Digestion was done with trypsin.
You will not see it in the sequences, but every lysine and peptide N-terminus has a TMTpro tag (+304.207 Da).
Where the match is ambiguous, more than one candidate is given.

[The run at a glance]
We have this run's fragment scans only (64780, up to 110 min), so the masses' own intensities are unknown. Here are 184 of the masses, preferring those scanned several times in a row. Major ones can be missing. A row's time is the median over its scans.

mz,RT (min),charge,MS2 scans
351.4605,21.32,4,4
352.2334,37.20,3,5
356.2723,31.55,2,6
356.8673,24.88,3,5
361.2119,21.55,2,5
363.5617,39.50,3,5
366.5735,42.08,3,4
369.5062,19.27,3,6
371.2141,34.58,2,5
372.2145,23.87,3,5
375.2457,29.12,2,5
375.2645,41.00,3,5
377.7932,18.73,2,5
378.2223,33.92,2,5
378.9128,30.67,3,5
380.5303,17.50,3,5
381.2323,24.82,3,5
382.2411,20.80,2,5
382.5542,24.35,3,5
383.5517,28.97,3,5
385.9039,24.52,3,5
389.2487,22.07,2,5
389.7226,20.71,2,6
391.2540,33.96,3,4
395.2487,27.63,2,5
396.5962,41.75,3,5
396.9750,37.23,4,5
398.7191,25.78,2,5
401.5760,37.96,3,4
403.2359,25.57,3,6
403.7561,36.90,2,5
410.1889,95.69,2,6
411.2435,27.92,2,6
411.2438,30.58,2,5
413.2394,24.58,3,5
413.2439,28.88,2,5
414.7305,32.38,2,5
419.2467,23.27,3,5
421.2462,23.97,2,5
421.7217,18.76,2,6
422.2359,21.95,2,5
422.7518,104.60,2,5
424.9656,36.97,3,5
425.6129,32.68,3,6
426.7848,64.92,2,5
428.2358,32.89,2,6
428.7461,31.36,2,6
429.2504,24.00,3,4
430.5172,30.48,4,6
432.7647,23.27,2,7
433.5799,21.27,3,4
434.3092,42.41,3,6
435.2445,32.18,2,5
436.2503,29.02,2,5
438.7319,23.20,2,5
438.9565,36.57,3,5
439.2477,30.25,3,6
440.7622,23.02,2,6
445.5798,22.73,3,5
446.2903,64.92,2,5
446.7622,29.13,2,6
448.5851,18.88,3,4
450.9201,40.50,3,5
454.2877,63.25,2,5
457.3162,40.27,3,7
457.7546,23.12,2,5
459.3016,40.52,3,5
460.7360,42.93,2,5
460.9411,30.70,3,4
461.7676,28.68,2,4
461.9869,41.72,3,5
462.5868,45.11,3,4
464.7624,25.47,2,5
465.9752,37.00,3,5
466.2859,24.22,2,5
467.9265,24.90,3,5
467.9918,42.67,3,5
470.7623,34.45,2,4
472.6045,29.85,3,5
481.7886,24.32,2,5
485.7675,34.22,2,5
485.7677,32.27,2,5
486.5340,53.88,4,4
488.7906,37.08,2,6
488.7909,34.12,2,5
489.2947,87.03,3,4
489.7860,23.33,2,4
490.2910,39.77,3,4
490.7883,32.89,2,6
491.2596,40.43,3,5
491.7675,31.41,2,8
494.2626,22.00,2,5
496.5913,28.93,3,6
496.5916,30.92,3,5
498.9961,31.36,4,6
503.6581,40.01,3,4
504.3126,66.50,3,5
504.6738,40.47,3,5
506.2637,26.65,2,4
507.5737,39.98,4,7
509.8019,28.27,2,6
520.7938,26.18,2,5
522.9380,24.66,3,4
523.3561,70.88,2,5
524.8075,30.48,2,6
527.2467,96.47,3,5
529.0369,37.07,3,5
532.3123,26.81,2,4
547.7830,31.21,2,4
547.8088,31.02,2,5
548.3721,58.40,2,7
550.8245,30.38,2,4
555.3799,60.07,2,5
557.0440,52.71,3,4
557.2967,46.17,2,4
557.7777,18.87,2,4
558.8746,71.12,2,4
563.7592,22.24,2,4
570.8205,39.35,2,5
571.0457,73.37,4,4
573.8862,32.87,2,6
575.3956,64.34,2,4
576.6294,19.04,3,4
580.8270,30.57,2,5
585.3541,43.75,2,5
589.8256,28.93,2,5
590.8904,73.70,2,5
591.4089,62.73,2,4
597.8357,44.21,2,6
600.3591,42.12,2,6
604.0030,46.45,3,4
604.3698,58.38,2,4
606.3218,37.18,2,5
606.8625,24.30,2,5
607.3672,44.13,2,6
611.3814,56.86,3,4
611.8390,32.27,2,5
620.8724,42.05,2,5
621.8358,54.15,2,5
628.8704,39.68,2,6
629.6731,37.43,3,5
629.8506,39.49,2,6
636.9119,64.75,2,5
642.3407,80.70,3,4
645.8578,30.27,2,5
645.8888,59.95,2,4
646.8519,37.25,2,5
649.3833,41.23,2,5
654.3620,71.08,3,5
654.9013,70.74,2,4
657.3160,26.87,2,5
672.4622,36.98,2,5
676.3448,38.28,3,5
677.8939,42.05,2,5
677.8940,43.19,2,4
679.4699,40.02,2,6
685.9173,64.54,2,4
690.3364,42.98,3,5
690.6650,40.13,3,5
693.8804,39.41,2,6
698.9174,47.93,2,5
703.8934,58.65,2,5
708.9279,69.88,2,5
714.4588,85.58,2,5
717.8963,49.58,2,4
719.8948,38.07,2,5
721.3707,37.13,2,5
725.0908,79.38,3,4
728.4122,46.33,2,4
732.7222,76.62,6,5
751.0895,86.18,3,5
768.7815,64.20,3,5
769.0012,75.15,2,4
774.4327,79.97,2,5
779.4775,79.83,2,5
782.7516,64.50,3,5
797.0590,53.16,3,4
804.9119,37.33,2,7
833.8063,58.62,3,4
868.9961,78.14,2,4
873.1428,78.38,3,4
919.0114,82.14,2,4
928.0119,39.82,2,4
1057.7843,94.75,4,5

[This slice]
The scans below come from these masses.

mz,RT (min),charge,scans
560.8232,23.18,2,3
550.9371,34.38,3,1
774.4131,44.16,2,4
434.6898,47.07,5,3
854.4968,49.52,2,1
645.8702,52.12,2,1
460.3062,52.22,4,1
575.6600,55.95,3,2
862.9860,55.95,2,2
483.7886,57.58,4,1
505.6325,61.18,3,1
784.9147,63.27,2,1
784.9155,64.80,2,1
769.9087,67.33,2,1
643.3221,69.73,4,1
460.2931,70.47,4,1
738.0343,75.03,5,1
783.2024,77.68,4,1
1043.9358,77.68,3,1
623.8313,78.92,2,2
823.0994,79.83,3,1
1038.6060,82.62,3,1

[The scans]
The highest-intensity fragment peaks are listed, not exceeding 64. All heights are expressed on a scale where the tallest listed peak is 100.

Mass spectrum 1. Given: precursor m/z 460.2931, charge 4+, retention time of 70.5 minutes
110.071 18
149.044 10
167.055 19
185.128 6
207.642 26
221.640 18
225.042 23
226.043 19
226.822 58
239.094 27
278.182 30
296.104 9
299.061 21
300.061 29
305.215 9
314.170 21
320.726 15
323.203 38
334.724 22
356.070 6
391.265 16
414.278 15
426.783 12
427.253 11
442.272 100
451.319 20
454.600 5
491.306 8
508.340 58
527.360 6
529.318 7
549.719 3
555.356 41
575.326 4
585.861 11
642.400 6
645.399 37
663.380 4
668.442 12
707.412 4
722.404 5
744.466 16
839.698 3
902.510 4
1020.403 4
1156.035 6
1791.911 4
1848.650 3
Assigned peaks: 451.319 = y1, 508.340 = y2, 645.399 = y3, 323.203 = y3(2+), 744.466 = y4, 529.318 = y7(2+), 585.861 = y8(2+), 642.400 = y9(2+), 442.272 = b1, 221.640 = b1(2+), 555.356 = b2, 278.182 = b2(2+), 668.442 = b3, 334.724 = b3(2+), 391.265 = b4(2+), 426.783 = b5(2+), 491.306 = b6(2+), 414.278 = a1, 527.360 = a2, 185.128 = int IA, 314.170 = int IAE, 427.253 = int IIAE, 110.071 = imm H, 305.215 = cleaved tag
Rank 1: HLIIAEIVHGK
Conf.: firm

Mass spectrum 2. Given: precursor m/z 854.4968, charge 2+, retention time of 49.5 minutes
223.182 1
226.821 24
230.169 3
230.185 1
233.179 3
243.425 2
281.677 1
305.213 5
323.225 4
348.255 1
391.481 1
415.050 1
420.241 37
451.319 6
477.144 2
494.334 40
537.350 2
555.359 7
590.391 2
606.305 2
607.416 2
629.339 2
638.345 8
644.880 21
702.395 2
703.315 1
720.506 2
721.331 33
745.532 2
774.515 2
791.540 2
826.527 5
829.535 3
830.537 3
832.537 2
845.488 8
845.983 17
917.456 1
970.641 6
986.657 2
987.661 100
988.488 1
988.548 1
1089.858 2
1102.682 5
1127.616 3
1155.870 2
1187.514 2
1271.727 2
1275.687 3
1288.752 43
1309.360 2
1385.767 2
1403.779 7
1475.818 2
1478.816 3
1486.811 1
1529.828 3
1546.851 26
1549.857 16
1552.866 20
Assigned peaks: 451.319 = y1, 607.416 = y2, 720.506 = y3, 791.540 = y4, 987.661 = y6, 494.334 = y6(2+), 1102.682 = y7, 1288.752 = y9, 644.880 = y9(2+), 420.241 = b1, 606.305 = b3, 721.331 = b4, 917.456 = b6, 988.488 = b7, 629.339 = b9(2+), 590.391 = y2-NH3, 774.515 = y4-NH3, 970.641 = y6-NH3, 1271.727 = y9-NH3, 703.315 = b4-H2O, 845.488 = prec-H2O(2+), 845.983 = prec-NH3(2+), 537.350 = int PVAIR, 305.213 = cleaved tag
Rank 1: N(deam)GEDPVAIRK
Conf.: firm

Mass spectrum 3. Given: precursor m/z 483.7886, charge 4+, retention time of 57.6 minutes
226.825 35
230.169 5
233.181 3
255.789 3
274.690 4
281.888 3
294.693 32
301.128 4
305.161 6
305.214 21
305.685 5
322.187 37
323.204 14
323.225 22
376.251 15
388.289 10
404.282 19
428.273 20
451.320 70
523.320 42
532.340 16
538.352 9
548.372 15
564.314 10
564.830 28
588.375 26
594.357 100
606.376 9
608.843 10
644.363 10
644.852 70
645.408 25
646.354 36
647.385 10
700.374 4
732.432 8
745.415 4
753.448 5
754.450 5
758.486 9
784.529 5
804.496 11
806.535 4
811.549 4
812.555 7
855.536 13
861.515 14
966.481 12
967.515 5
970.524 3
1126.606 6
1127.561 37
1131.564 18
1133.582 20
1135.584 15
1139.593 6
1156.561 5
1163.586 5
Assigned peaks: 451.320 = y1, 538.352 = y2, 732.432 = y4, 608.843 = y8(2+), 644.363 = y9(2+), 404.282 = b1, 532.340 = b2, 564.314 = y7-H2O(2+), 305.214 = cleaved tag
Rank 1: VQLAALYHGHSK
Conf.: firm
Apparently also in the isolation window: AFAPLGHK [z=3] - 523.320 = b2, 588.375 = y2, 594.357 = b3, 758.486 = y4, 804.496 = b5, 855.536 = y5, 861.515 = b6

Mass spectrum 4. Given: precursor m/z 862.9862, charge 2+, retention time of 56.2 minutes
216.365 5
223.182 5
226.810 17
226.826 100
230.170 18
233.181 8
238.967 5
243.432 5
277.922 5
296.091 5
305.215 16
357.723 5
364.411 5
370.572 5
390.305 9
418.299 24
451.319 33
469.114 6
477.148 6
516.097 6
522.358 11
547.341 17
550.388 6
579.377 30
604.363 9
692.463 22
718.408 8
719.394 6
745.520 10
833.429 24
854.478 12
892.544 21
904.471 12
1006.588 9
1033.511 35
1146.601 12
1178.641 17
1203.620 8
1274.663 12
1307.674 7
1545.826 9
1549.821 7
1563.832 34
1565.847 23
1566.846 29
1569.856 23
Assigned peaks: 451.319 = y1, 522.358 = y2, 579.377 = y3, 692.463 = y4, 892.544 = y6, 1006.588 = y7, 1178.641 = y9, 1307.674 = y10, 418.299 = b1, 547.341 = b2, 604.363 = b3, 719.394 = b4, 833.429 = b5, 904.471 = b6, 1033.511 = b7, 1146.601 = b8, 1203.620 = b9, 1274.663 = b10, 390.305 = a1, 854.478 = prec-NH3(2+), 305.215 = cleaved tag
Rank 1: LEGN(deam)NAELGAK
Conf.: fair
Alternative assignments: LEGNN(deam)AELGAK [speculative]
Too few site-determining ions to place the modification firmly.

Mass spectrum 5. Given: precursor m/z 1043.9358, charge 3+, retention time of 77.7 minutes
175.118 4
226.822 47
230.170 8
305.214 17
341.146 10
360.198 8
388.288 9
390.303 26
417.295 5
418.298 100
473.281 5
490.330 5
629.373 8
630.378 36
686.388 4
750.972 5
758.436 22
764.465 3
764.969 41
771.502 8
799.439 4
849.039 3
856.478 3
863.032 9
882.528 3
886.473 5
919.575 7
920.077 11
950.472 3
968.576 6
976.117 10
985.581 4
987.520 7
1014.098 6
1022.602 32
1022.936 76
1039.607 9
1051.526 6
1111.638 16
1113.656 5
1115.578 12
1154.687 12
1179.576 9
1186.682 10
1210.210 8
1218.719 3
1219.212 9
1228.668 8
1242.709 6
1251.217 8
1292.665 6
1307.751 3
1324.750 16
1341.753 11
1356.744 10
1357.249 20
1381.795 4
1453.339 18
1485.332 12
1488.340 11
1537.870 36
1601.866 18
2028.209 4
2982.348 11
Assigned peaks: 175.118 = y1, 360.198 = y4, 473.281 = y5, 629.373 = y7, 950.472 = y10, 1051.526 = y11, 1179.576 = y12, 1292.665 = y13, 1601.866 = y16, 1186.682 = y21(2+), 1356.744 = y24(2+), 418.298 = b1, 630.378 = b3, 758.436 = b4, 968.576 = b6, 1039.607 = b7, 764.969 = b9(2+), 863.032 = b11(2+), 919.575 = b12(2+), 976.117 = b13(2+), 1251.217 = b18(2+), 799.439 = y9-CH4SO, 886.473 = y10-CH4SO, 987.520 = y11-CH4SO, 1115.578 = y12-CH4SO, 1228.668 = y13-CH4SO, 1341.753 = y14-CH4SO, 1537.870 = y16-CH4SO, 1154.687 = y21-CH4SO(2+), 1324.750 = y24-CH4SO(2+), 1242.709 = b18-NH3(2+), 390.303 = a1, 1022.602 = prec-CH4SO(3+), 341.146 = int PDQ, 490.330 = int GK, 771.502 = int PLAGK, 305.214 = cleaved tag, 920.077 = b12(2+) iso1, 1022.936 = prec-CH4SO(3+) iso1, 1357.249 = y24(2+) iso1
Rank 1: LPDQPLAGKPVLIQTSSM(ox)GVIGGAR
Conf.: firm

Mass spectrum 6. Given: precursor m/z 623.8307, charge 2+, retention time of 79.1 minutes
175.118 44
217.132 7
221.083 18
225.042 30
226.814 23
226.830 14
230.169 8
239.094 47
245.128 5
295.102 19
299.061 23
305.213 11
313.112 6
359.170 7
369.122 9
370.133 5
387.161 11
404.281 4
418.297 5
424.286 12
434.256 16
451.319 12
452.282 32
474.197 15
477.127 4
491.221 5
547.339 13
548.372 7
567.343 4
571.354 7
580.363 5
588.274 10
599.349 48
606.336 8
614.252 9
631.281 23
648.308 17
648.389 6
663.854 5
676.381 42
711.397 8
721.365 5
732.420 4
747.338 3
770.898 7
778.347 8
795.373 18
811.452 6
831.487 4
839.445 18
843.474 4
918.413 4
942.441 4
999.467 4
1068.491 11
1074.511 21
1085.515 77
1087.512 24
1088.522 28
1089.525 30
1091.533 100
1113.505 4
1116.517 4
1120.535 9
Assigned peaks: 175.118 = y1, 648.308 = y5, 795.373 = y6, 452.282 = b1, 599.349 = b2, 843.474 = b4, 387.161 = y3-NH3, 631.281 = y5-NH3, 778.347 = y6-NH3, 424.286 = a1, 571.354 = a2, 359.170 = int PFN, 474.197 = int PFND, 305.213 = cleaved tag
Rank 1: FFPFNDR
Conf.: good

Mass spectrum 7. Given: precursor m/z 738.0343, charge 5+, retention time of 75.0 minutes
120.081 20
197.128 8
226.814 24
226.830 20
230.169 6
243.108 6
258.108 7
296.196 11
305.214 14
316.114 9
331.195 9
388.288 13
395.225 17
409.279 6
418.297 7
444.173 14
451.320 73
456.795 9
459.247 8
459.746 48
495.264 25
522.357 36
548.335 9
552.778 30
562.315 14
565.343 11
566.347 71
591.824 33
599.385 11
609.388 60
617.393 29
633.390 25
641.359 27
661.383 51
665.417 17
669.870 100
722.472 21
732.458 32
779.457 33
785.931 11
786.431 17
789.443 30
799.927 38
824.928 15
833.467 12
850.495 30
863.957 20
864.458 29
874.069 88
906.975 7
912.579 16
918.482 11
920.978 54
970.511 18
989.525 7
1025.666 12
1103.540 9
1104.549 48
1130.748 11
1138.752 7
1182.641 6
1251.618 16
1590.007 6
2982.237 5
Assigned peaks: 451.320 = y1, 522.357 = y2, 609.388 = y3, 722.472 = y4, 1130.748 = y8, 874.069 = y11(2+), 418.297 = b1, 633.390 = b3, 732.458 = b4, 1182.641 = b8, 591.824 = b8(2+), 641.359 = b9(2+), 669.870 = b10(2+), 799.927 = b12(2+), 863.957 = b13(2+), 920.978 = b14(2+), 970.511 = b15(2+), 296.196 = y3-H2O(2+), 409.279 = y5-H2O(2+), 197.128 = int VP, 243.108 = int QN, 599.385 = int PSK-H2O, 617.393 = int PSK, 912.579 = int PSKPVV, 305.214 = cleaved tag, 864.458 = b13(2+) iso1
Rank 1: ISQVPTHDVGPYQNVPSKPVVILSAK
Conf.: firm
Apparently also in the isolation window: EAGVQEADFLANVDK [z=3] - 562.315 = b3, 566.347 = y2, 661.383 = b4, 665.417 = y3, 779.457 = y4, 789.443 = b5, 850.495 = y5, 918.482 = b6, 989.525 = b7, 1104.549 = b8, 1251.618 = b9

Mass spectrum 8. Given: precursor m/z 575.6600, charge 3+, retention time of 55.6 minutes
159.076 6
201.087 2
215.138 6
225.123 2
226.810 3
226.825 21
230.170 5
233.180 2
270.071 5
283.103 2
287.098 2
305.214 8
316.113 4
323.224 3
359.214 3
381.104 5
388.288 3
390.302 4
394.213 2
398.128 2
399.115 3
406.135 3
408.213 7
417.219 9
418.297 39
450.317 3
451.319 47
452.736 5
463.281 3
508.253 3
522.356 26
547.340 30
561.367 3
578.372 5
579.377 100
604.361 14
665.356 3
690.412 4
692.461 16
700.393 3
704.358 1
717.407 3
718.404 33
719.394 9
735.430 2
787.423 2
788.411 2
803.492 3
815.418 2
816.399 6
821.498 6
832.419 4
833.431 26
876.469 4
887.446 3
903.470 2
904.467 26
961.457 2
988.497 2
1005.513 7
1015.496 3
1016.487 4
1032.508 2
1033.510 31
Assigned peaks: 451.319 = y1, 522.356 = y2, 579.377 = y3, 692.461 = y4, 821.498 = y5, 418.297 = b1, 547.340 = b2, 604.361 = b3, 718.404 = b4, 833.431 = b5, 904.467 = b6, 1033.510 = b7, 561.367 = y3-H2O, 803.492 = y5-H2O, 700.393 = b4-H2O, 815.418 = b5-H2O, 816.399 = b5-NH3, 887.446 = b6-NH3, 1015.496 = b7-H2O, 1016.487 = b7-NH3, 390.302 = a1, 690.412 = a4, 876.469 = a6, 1005.513 = a7, 201.087 = int AE, 287.098 = int GNN(deam), 316.113 = int N(deam)AE, 305.214 = cleaved tag
Rank 1: LEGNN(deam)AELGAK
Conf.: good
Alternative assignments: LEGN(deam)NAELGAK [speculative]
Too few site-determining ions to place the modification firmly.

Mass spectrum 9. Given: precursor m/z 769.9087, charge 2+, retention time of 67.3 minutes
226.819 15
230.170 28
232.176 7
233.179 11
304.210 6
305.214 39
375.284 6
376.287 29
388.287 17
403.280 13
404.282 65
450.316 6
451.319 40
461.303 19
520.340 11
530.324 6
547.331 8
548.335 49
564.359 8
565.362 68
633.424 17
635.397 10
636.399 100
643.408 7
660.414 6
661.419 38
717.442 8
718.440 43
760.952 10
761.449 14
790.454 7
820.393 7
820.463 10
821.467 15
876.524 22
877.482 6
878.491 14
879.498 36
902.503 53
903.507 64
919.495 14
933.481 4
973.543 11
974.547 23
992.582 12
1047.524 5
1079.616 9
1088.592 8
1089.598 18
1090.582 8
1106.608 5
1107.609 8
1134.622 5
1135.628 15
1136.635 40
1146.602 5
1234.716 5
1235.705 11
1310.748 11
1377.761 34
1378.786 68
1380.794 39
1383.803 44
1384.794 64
Assigned peaks: 790.454 = y7, 919.495 = y8, 820.393 = b5, 933.481 = b6, 1047.524 = b7, 1146.602 = b8, 305.214 = cleaved tag
Rank 1: AEDEAINVFAR
Conf.: good
Apparently also in the isolation window: VGSLGWANK [z=2] - 451.319 = y1, 461.303 = b2, 548.335 = b3, 565.362 = y2, 636.399 = y3, 661.419 = b4, 718.440 = b5, 879.498 = y5, 992.582 = y6, 1079.616 = y7, 1089.598 = b8, 1136.635 = y8

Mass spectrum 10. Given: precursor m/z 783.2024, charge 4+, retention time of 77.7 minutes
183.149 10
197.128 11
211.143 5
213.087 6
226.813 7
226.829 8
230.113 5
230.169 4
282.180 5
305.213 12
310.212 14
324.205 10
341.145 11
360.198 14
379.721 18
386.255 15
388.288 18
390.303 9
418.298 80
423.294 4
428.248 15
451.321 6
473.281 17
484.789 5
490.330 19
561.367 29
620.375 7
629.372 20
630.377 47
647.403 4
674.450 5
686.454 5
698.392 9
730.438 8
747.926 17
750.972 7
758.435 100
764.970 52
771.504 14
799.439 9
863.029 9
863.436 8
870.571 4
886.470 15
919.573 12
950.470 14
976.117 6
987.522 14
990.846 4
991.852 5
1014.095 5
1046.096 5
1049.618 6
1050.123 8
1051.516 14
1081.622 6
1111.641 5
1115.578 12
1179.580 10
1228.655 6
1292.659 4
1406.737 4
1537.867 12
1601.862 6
The same neutral mass as scan 5, at another charge and at about the same time. Shared peaks include that scan's y4, y5, y7, y10, y11, y12, y13 and y16.
Assigned peaks: 360.198 = y4, 473.281 = y5, 629.372 = y7, 863.436 = y9, 950.470 = y10, 1051.516 = y11, 1179.580 = y12, 1292.659 = y13, 1601.862 = y16, 1046.096 = y18(2+), 1081.622 = y19(2+), 418.298 = b1, 630.377 = b3, 758.435 = b4, 764.970 = b9(2+), 863.029 = b11(2+), 919.573 = b12(2+), 976.117 = b13(2+), 799.439 = y9-CH4SO, 886.470 = y10-CH4SO, 987.522 = y11-CH4SO, 1115.578 = y12-CH4SO, 1228.655 = y13-CH4SO, 1537.867 = y16-CH4SO, 1014.095 = y18-CH4SO(2+), 1049.618 = y19-CH4SO(2+), 390.303 = a1, 730.438 = a4, 183.149 = int PL-CO, 197.128 = int PV, 211.143 = int PL, 213.087 = int PD, 230.113 = int QT, 282.180 = int PLA, 310.212 = int PVL, 341.145 = int PDQ, 423.294 = int PVLI, 490.330 = int GK, 561.367 = int AGK, 674.450 = int LAGK, 686.454 = int GKPV, 771.504 = int PLAGK, 305.213 = cleaved tag, 1050.123 = y19-CH4SO(2+) iso1
Rank 1: LPDQPLAGKPVLIQTSSM(ox)GVIGGAR
Conf.: firm

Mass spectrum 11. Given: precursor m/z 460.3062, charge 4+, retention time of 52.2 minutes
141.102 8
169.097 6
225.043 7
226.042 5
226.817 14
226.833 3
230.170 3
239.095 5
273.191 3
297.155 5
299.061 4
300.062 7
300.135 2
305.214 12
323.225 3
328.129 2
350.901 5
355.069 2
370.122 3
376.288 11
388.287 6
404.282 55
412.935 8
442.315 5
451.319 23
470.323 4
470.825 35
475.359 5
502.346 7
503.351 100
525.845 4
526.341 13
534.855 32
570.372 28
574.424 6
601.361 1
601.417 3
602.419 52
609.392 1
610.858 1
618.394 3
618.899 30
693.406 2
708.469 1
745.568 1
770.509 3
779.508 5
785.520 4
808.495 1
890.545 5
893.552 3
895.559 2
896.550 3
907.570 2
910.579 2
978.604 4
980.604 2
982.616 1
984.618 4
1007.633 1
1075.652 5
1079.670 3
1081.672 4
Assigned peaks: 451.319 = y1, 442.315 = y2(2+), 470.825 = y3(2+), 534.855 = y4(2+), 570.372 = y5(2+), 618.899 = y6(2+), 412.935 = y6(3+), 404.282 = b1, 503.351 = b2, 602.419 = b3, 770.509 = b5, 526.341 = y4-NH3(2+), 376.288 = a1, 475.359 = a2, 574.424 = a3, 141.102 = int PA-CO, 169.097 = int PA, 297.155 = int PAQ, 305.214 = cleaved tag
Rank 1: VVVPAQGKK
Conf.: firm

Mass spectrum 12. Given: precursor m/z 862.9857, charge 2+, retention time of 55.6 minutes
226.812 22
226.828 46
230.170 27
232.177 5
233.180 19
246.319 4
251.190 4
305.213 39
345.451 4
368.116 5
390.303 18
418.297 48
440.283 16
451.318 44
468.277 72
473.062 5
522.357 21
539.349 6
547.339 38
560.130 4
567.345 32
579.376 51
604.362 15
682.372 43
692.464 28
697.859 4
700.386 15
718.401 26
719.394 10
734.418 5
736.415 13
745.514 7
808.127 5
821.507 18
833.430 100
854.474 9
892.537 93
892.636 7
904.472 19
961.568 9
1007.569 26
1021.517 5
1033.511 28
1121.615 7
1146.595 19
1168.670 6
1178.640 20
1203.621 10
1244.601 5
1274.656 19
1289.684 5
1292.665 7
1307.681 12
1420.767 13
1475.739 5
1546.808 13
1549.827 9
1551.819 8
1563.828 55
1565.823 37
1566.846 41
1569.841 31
Same neutral mass as scan 8, at another charge and at about the same time. The peaks in common include that scan's b5, b6, b7, y1, y2, y3, y4 and y5.
Assigned peaks: 451.318 = y1, 522.357 = y2, 579.376 = y3, 692.464 = y4, 821.507 = y5, 892.537 = y6, 1007.569 = y7, 1121.615 = y8, 1178.640 = y9, 1307.681 = y10, 418.297 = b1, 547.339 = b2, 604.362 = b3, 718.401 = b4, 833.430 = b5, 904.472 = b6, 1033.511 = b7, 1146.595 = b8, 1203.621 = b9, 1274.656 = b10, 1289.684 = y10-H2O, 700.386 = b4-H2O, 390.303 = a1, 854.474 = prec-NH3(2+), 305.213 = cleaved tag
Rank 1: LEGNN(deam)AELGAK
Conf.: firm

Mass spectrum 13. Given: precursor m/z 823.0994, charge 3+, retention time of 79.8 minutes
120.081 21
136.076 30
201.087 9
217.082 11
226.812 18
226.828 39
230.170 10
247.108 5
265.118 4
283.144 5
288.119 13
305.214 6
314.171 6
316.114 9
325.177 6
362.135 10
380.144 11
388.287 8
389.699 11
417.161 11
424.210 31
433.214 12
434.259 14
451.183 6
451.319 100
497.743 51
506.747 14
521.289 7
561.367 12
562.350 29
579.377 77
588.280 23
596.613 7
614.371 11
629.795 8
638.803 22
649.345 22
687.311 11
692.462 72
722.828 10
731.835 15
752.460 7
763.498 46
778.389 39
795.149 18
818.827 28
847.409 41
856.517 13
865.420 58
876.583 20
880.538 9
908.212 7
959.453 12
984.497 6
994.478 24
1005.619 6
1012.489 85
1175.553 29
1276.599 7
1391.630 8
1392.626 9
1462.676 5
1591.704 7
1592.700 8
Assigned peaks: 451.319 = y1, 579.377 = y2, 692.462 = y3, 763.498 = y4, 876.583 = y5, 1005.619 = y6, 434.259 = b1, 521.289 = b2, 649.345 = b3, 778.389 = b4, 865.420 = b5, 1012.489 = b6, 1175.553 = b7, 1276.599 = b8, 1391.630 = b9, 1591.704 = b11, 561.367 = y2-H2O, 562.350 = y2-NH3, 847.409 = b5-H2O, 994.478 = b6-H2O, 984.497 = a6, 201.087 = int AE, 217.082 = int ES, 247.108 = int YT-H2O, 265.118 = int YT, 288.119 = int TDA, 314.171 = int AEL, 316.114 = int DAE, 362.135 = int YTD-H2O, 380.144 = int YTD, 417.161 = int TDAE, 451.183 = int YTDA, 120.081 = imm F, 136.076 = imm Y, 305.214 = cleaved tag, 1392.626 = b9 iso1, 1592.700 = b11 iso1
Rank 1: ESQESFYTDAELALQK
Conf.: firm

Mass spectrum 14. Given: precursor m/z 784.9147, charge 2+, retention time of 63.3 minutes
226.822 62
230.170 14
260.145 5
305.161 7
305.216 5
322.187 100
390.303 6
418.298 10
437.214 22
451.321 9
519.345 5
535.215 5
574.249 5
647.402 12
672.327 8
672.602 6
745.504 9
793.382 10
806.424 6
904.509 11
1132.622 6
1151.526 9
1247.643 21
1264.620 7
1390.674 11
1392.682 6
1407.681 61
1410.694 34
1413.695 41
Assigned peaks: 322.187 = y2, 437.214 = y3, 793.382 = y6, 1151.526 = y9, 418.298 = b1, 519.345 = b2, 647.402 = b3, 904.509 = b5, 1132.622 = b7, 1247.643 = b8, 305.161 = y2-NH3, 535.215 = y4-NH3, 390.303 = a1, 305.216 = cleaved tag
Rank 1: LTQEQLDN(deam)FR
Conf.: firm

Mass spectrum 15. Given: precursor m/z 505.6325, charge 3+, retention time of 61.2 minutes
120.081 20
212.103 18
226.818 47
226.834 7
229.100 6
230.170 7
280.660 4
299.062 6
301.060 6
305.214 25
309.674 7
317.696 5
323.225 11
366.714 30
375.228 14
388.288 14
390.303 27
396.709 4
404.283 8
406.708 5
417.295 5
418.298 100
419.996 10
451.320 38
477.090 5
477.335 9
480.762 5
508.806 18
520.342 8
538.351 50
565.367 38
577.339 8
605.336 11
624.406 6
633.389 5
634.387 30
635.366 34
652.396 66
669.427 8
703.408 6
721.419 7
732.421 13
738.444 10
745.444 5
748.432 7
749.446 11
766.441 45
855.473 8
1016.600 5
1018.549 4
Assigned peaks: 451.320 = y1, 538.351 = y2, 749.446 = y4, 375.228 = y4(2+), 418.298 = b1, 565.367 = b2, 652.396 = b3, 766.441 = b4, 520.342 = y2-H2O, 635.366 = y3-NH3, 317.696 = y3-H2O(2+), 732.421 = y4-NH3, 366.714 = y4-NH3(2+), 634.387 = b3-H2O, 748.432 = b4-H2O, 390.303 = a1, 624.406 = a3, 738.444 = a4, 212.103 = int NP, 120.081 = imm F, 305.214 = cleaved tag
Rank 1: LFSNPNSK
Conf.: firm

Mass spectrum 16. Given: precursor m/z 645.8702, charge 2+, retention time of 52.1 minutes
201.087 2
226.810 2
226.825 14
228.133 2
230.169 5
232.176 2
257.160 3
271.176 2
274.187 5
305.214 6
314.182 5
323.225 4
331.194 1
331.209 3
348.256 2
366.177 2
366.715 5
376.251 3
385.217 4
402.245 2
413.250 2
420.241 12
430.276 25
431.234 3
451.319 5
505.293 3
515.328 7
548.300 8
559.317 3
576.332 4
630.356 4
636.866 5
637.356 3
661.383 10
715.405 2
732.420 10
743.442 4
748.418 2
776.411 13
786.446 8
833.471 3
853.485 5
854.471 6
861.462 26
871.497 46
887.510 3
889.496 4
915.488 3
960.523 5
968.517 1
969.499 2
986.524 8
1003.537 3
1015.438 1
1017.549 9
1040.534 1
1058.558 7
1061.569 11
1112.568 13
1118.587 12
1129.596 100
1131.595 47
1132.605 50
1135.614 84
Assigned peaks: 274.187 = y2, 331.209 = y3, 430.276 = y4, 559.317 = y5, 630.356 = y6, 743.442 = y7, 871.497 = y8, 420.241 = b1, 548.300 = b2, 661.383 = b3, 732.420 = b4, 861.462 = b5, 960.523 = b6, 1017.549 = b7, 257.160 = y2-NH3, 314.182 = y3-NH3, 413.250 = y4-NH3, 853.485 = y8-H2O, 854.471 = y8-NH3, 833.471 = a5, 636.866 = prec-H2O(2+), 637.356 = prec-NH3(2+), 305.214 = cleaved tag
Rank 1: DQLAEVGVR
Conf.: firm

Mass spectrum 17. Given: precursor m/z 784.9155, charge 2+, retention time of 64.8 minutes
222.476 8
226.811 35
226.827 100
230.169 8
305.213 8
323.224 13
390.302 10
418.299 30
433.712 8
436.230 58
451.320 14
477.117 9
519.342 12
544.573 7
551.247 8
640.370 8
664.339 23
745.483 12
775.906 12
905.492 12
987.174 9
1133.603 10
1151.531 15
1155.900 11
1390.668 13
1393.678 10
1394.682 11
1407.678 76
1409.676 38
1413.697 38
Same precursor as scan 14, but 2 min later. A modification may sit on another residue here, which would move the fragments between the two sites. The peaks in common include scan 14's b1, b2 and y9.
Assigned peaks: 436.230 = y3, 551.247 = y4, 664.339 = y5, 1151.531 = y9, 418.299 = b1, 519.342 = b2, 905.492 = b5, 1133.603 = b7, 390.302 = a1, 775.906 = prec-H2O(2+), 305.213 = cleaved tag
Rank 1: LTQEQ(deam)LDNFR
Conf.: fair
Alternative assignments: LTQ(deam)EQLDNFR [speculative]
Too few site-determining ions to place the modification firmly.

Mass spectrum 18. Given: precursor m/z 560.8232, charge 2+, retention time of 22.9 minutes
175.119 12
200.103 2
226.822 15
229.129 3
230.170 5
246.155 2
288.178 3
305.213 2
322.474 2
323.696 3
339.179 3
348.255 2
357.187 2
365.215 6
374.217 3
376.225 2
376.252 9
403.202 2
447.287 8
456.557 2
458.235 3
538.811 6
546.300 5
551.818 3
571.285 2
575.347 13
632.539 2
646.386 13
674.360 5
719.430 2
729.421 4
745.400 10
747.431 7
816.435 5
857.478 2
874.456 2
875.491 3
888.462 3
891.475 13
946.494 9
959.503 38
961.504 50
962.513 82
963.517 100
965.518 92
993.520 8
Assigned peaks: 175.119 = y1, 246.155 = y2, 374.217 = y3, 546.300 = y5, 674.360 = y6, 745.400 = y7, 376.252 = b1, 447.287 = b2, 575.347 = b3, 646.386 = b4, 747.431 = b5, 875.491 = b6, 229.129 = y2-NH3, 357.187 = y3-NH3, 458.235 = y4-NH3, 729.421 = b5-H2O, 857.478 = b6-H2O, 348.255 = a1, 551.818 = prec-H2O(2+), 305.213 = cleaved tag
Rank 1: AAQATQAR
Conf.: firm

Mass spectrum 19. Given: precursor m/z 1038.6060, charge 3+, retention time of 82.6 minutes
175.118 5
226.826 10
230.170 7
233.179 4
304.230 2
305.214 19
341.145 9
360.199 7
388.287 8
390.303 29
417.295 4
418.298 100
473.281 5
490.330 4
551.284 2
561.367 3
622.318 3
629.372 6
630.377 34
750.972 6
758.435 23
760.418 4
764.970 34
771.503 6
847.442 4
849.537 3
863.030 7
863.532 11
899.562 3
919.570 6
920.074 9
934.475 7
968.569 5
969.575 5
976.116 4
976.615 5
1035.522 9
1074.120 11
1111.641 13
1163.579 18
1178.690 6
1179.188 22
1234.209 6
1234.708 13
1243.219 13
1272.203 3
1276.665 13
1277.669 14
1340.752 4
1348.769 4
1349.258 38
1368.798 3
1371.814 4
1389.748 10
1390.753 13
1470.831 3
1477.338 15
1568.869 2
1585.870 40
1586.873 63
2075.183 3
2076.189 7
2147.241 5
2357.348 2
Compared with scan 10, the neutral mass is about 15.98 Da lighter. The peaks in common include scan 10's b4, b9(2+), b11(2+), b12(2+), b13(2+), y4, y5 and y7. Moved by the same mass: that scan's y9 to 847.442, y10 to 934.475, y11 to 1035.522, y12 to 1163.579, y13 to 1276.665.
Assigned peaks: 175.118 = y1, 360.199 = y4, 473.281 = y5, 629.372 = y7, 760.418 = y8, 847.442 = y9, 934.475 = y10, 1035.522 = y11, 1163.579 = y12, 1276.665 = y13, 1389.748 = y14, 1585.870 = y16, 2075.183 = y18, 1178.690 = y21(2+), 418.298 = b1, 630.377 = b3, 758.435 = b4, 968.569 = b6, 764.970 = b9(2+), 863.030 = b11(2+), 919.570 = b12(2+), 976.116 = b13(2+), 1243.219 = b18(2+), 1234.209 = b18-H2O(2+), 1234.708 = b18-NH3(2+), 1368.798 = b21-H2O(2+), 390.303 = a1, 341.145 = int PDQ, 490.330 = int GK, 551.284 = int PDQPL, 561.367 = int AGK, 622.318 = int PDQPLA, 771.503 = int PLAGK, 305.214 = cleaved tag, 863.532 = b11(2+) iso1, 920.074 = b12(2+) iso1, 969.575 = b6 iso1, 976.615 = b13(2+) iso1, 1277.669 = y13 iso1, 1390.753 = y14 iso1, 1586.873 = y16 iso1, 2076.189 = y18 iso1
Rank 1: LPDQPLAGKPVLIQTSSMGVIGGAR
Conf.: firm

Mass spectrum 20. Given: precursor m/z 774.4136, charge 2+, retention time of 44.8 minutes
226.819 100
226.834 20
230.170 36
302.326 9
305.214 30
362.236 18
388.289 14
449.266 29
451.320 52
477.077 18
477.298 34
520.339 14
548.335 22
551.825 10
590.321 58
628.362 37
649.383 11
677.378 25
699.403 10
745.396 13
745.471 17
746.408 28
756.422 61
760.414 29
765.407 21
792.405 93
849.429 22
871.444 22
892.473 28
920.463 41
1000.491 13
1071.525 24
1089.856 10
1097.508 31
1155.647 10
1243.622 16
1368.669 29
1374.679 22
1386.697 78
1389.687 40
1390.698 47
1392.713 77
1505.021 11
Assigned peaks: none made
Rank 1: no peptide assigned

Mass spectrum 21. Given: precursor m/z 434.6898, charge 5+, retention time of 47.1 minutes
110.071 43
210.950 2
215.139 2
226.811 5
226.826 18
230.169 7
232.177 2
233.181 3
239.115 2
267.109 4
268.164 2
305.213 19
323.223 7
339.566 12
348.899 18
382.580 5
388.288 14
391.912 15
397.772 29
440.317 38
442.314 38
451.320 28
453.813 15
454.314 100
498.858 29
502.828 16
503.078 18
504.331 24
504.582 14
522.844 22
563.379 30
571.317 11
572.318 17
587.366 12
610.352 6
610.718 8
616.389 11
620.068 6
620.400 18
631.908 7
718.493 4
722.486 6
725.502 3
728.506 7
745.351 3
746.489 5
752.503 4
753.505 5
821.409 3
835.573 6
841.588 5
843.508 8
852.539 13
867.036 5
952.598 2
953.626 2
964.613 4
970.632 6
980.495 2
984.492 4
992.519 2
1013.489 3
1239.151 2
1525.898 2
Assigned peaks: 451.320 = y1, 442.314 = y2(2+), 498.858 = y3(2+), 563.379 = y4(2+), 631.908 = y5(2+), 397.772 = b2(2+), 454.314 = b3(2+), 522.844 = b4(2+), 348.899 = b4(3+), 587.366 = b5(2+), 391.912 = b5(3+), 239.115 = int HE-CO, 267.109 = int HE, 110.071 = imm H, 305.213 = cleaved tag
Rank 1: KGLHEIKK
Conf.: firm

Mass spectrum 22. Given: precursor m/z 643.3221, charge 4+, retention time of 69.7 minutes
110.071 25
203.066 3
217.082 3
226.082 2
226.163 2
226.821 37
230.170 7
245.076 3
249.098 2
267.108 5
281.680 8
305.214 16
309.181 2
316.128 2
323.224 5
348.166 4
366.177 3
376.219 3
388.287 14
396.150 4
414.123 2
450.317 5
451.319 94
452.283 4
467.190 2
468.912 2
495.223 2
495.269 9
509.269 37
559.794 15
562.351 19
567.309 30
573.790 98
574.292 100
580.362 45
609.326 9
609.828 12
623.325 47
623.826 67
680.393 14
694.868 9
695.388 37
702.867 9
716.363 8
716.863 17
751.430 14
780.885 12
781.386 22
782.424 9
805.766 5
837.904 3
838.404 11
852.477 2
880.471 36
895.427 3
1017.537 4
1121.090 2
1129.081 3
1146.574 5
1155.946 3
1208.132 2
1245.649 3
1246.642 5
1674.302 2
Assigned peaks: 451.319 = y1, 226.163 = y1(2+), 580.362 = y2, 695.388 = y3, 782.424 = y4, 452.283 = b1, 567.309 = b2, 680.393 = b3, 751.430 = b4, 880.471 = b5, 1017.537 = b6, 509.269 = b6(2+), 1146.574 = b7, 573.790 = b7(2+), 1245.649 = b8, 623.325 = b8(2+), 716.363 = b9(2+), 780.885 = b10(2+), 837.904 = b11(2+), 562.351 = y2-H2O, 281.680 = y2-H2O(2+), 852.477 = a5, 203.066 = int SD, 217.082 = int DE-CO, 245.076 = int DE, 249.098 = int EH-H2O, 267.108 = int EH, 316.128 = int WE, 348.166 = int HEV-H2O, 366.177 = int HEV, 396.150 = int EHE, 467.190 = int AEHE, 495.223 = int EHEV, 110.071 = imm H, 305.214 = cleaved tag, 574.292 = b7(2+) iso1, 623.826 = b8(2+) iso1, 781.386 = b10(2+) iso1
Rank 1: FDIAEHEVWENNSDEK
Conf.: firm

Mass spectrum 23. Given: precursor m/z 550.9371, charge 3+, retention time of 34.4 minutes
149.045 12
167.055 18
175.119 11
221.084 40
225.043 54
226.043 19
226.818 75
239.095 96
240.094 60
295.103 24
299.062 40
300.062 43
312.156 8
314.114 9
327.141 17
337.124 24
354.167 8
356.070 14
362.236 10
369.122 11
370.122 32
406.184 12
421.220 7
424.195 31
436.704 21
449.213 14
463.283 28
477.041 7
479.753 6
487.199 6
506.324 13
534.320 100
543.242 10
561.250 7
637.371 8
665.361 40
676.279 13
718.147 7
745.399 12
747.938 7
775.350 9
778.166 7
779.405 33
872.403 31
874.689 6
Assigned peaks: 327.141 = y4, 424.195 = y5, 561.250 = y6, 676.279 = y7, 775.350 = y8, 872.403 = y9, 436.704 = y9(2+), 362.236 = b1, 463.283 = b2, 534.320 = b3, 665.361 = b4, 779.405 = b5, 506.324 = a3, 312.156 = int PVD, 449.213 = int PVDH
Rank 1: GTAMNPVDHPHGGG
Conf.: firm

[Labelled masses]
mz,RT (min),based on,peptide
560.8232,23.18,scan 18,AAQATQAR
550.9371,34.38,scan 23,GTAMNPVDHPHGGG
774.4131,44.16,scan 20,unassigned
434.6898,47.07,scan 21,KGLHEIKK
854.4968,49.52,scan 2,N(deam)GEDPVAIRK
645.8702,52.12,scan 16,DQLAEVGVR
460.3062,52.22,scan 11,VVVPAQGKK
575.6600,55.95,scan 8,LEGNN(deam)AELGAK (site uncertain)
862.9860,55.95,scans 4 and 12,LEGNN(deam)AELGAK
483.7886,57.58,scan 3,VQLAALYHGHSK
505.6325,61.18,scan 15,LFSNPNSK
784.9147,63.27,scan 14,LTQEQLDN(deam)FR
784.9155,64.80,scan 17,LTQEQ(deam)LDNFR (site uncertain)
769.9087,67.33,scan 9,AEDEAINVFAR
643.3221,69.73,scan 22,FDIAEHEVWENNSDEK
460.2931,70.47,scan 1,HLIIAEIVHGK
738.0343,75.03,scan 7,ISQVPTHDVGPYQNVPSKPVVILSAK
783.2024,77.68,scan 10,LPDQPLAGKPVLIQTSSM(ox)GVIGGAR
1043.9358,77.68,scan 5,LPDQPLAGKPVLIQTSSM(ox)GVIGGAR
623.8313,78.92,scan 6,FFPFNDR
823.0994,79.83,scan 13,ESQESFYTDAELALQK
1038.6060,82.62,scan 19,LPDQPLAGKPVLIQTSSMGVIGGAR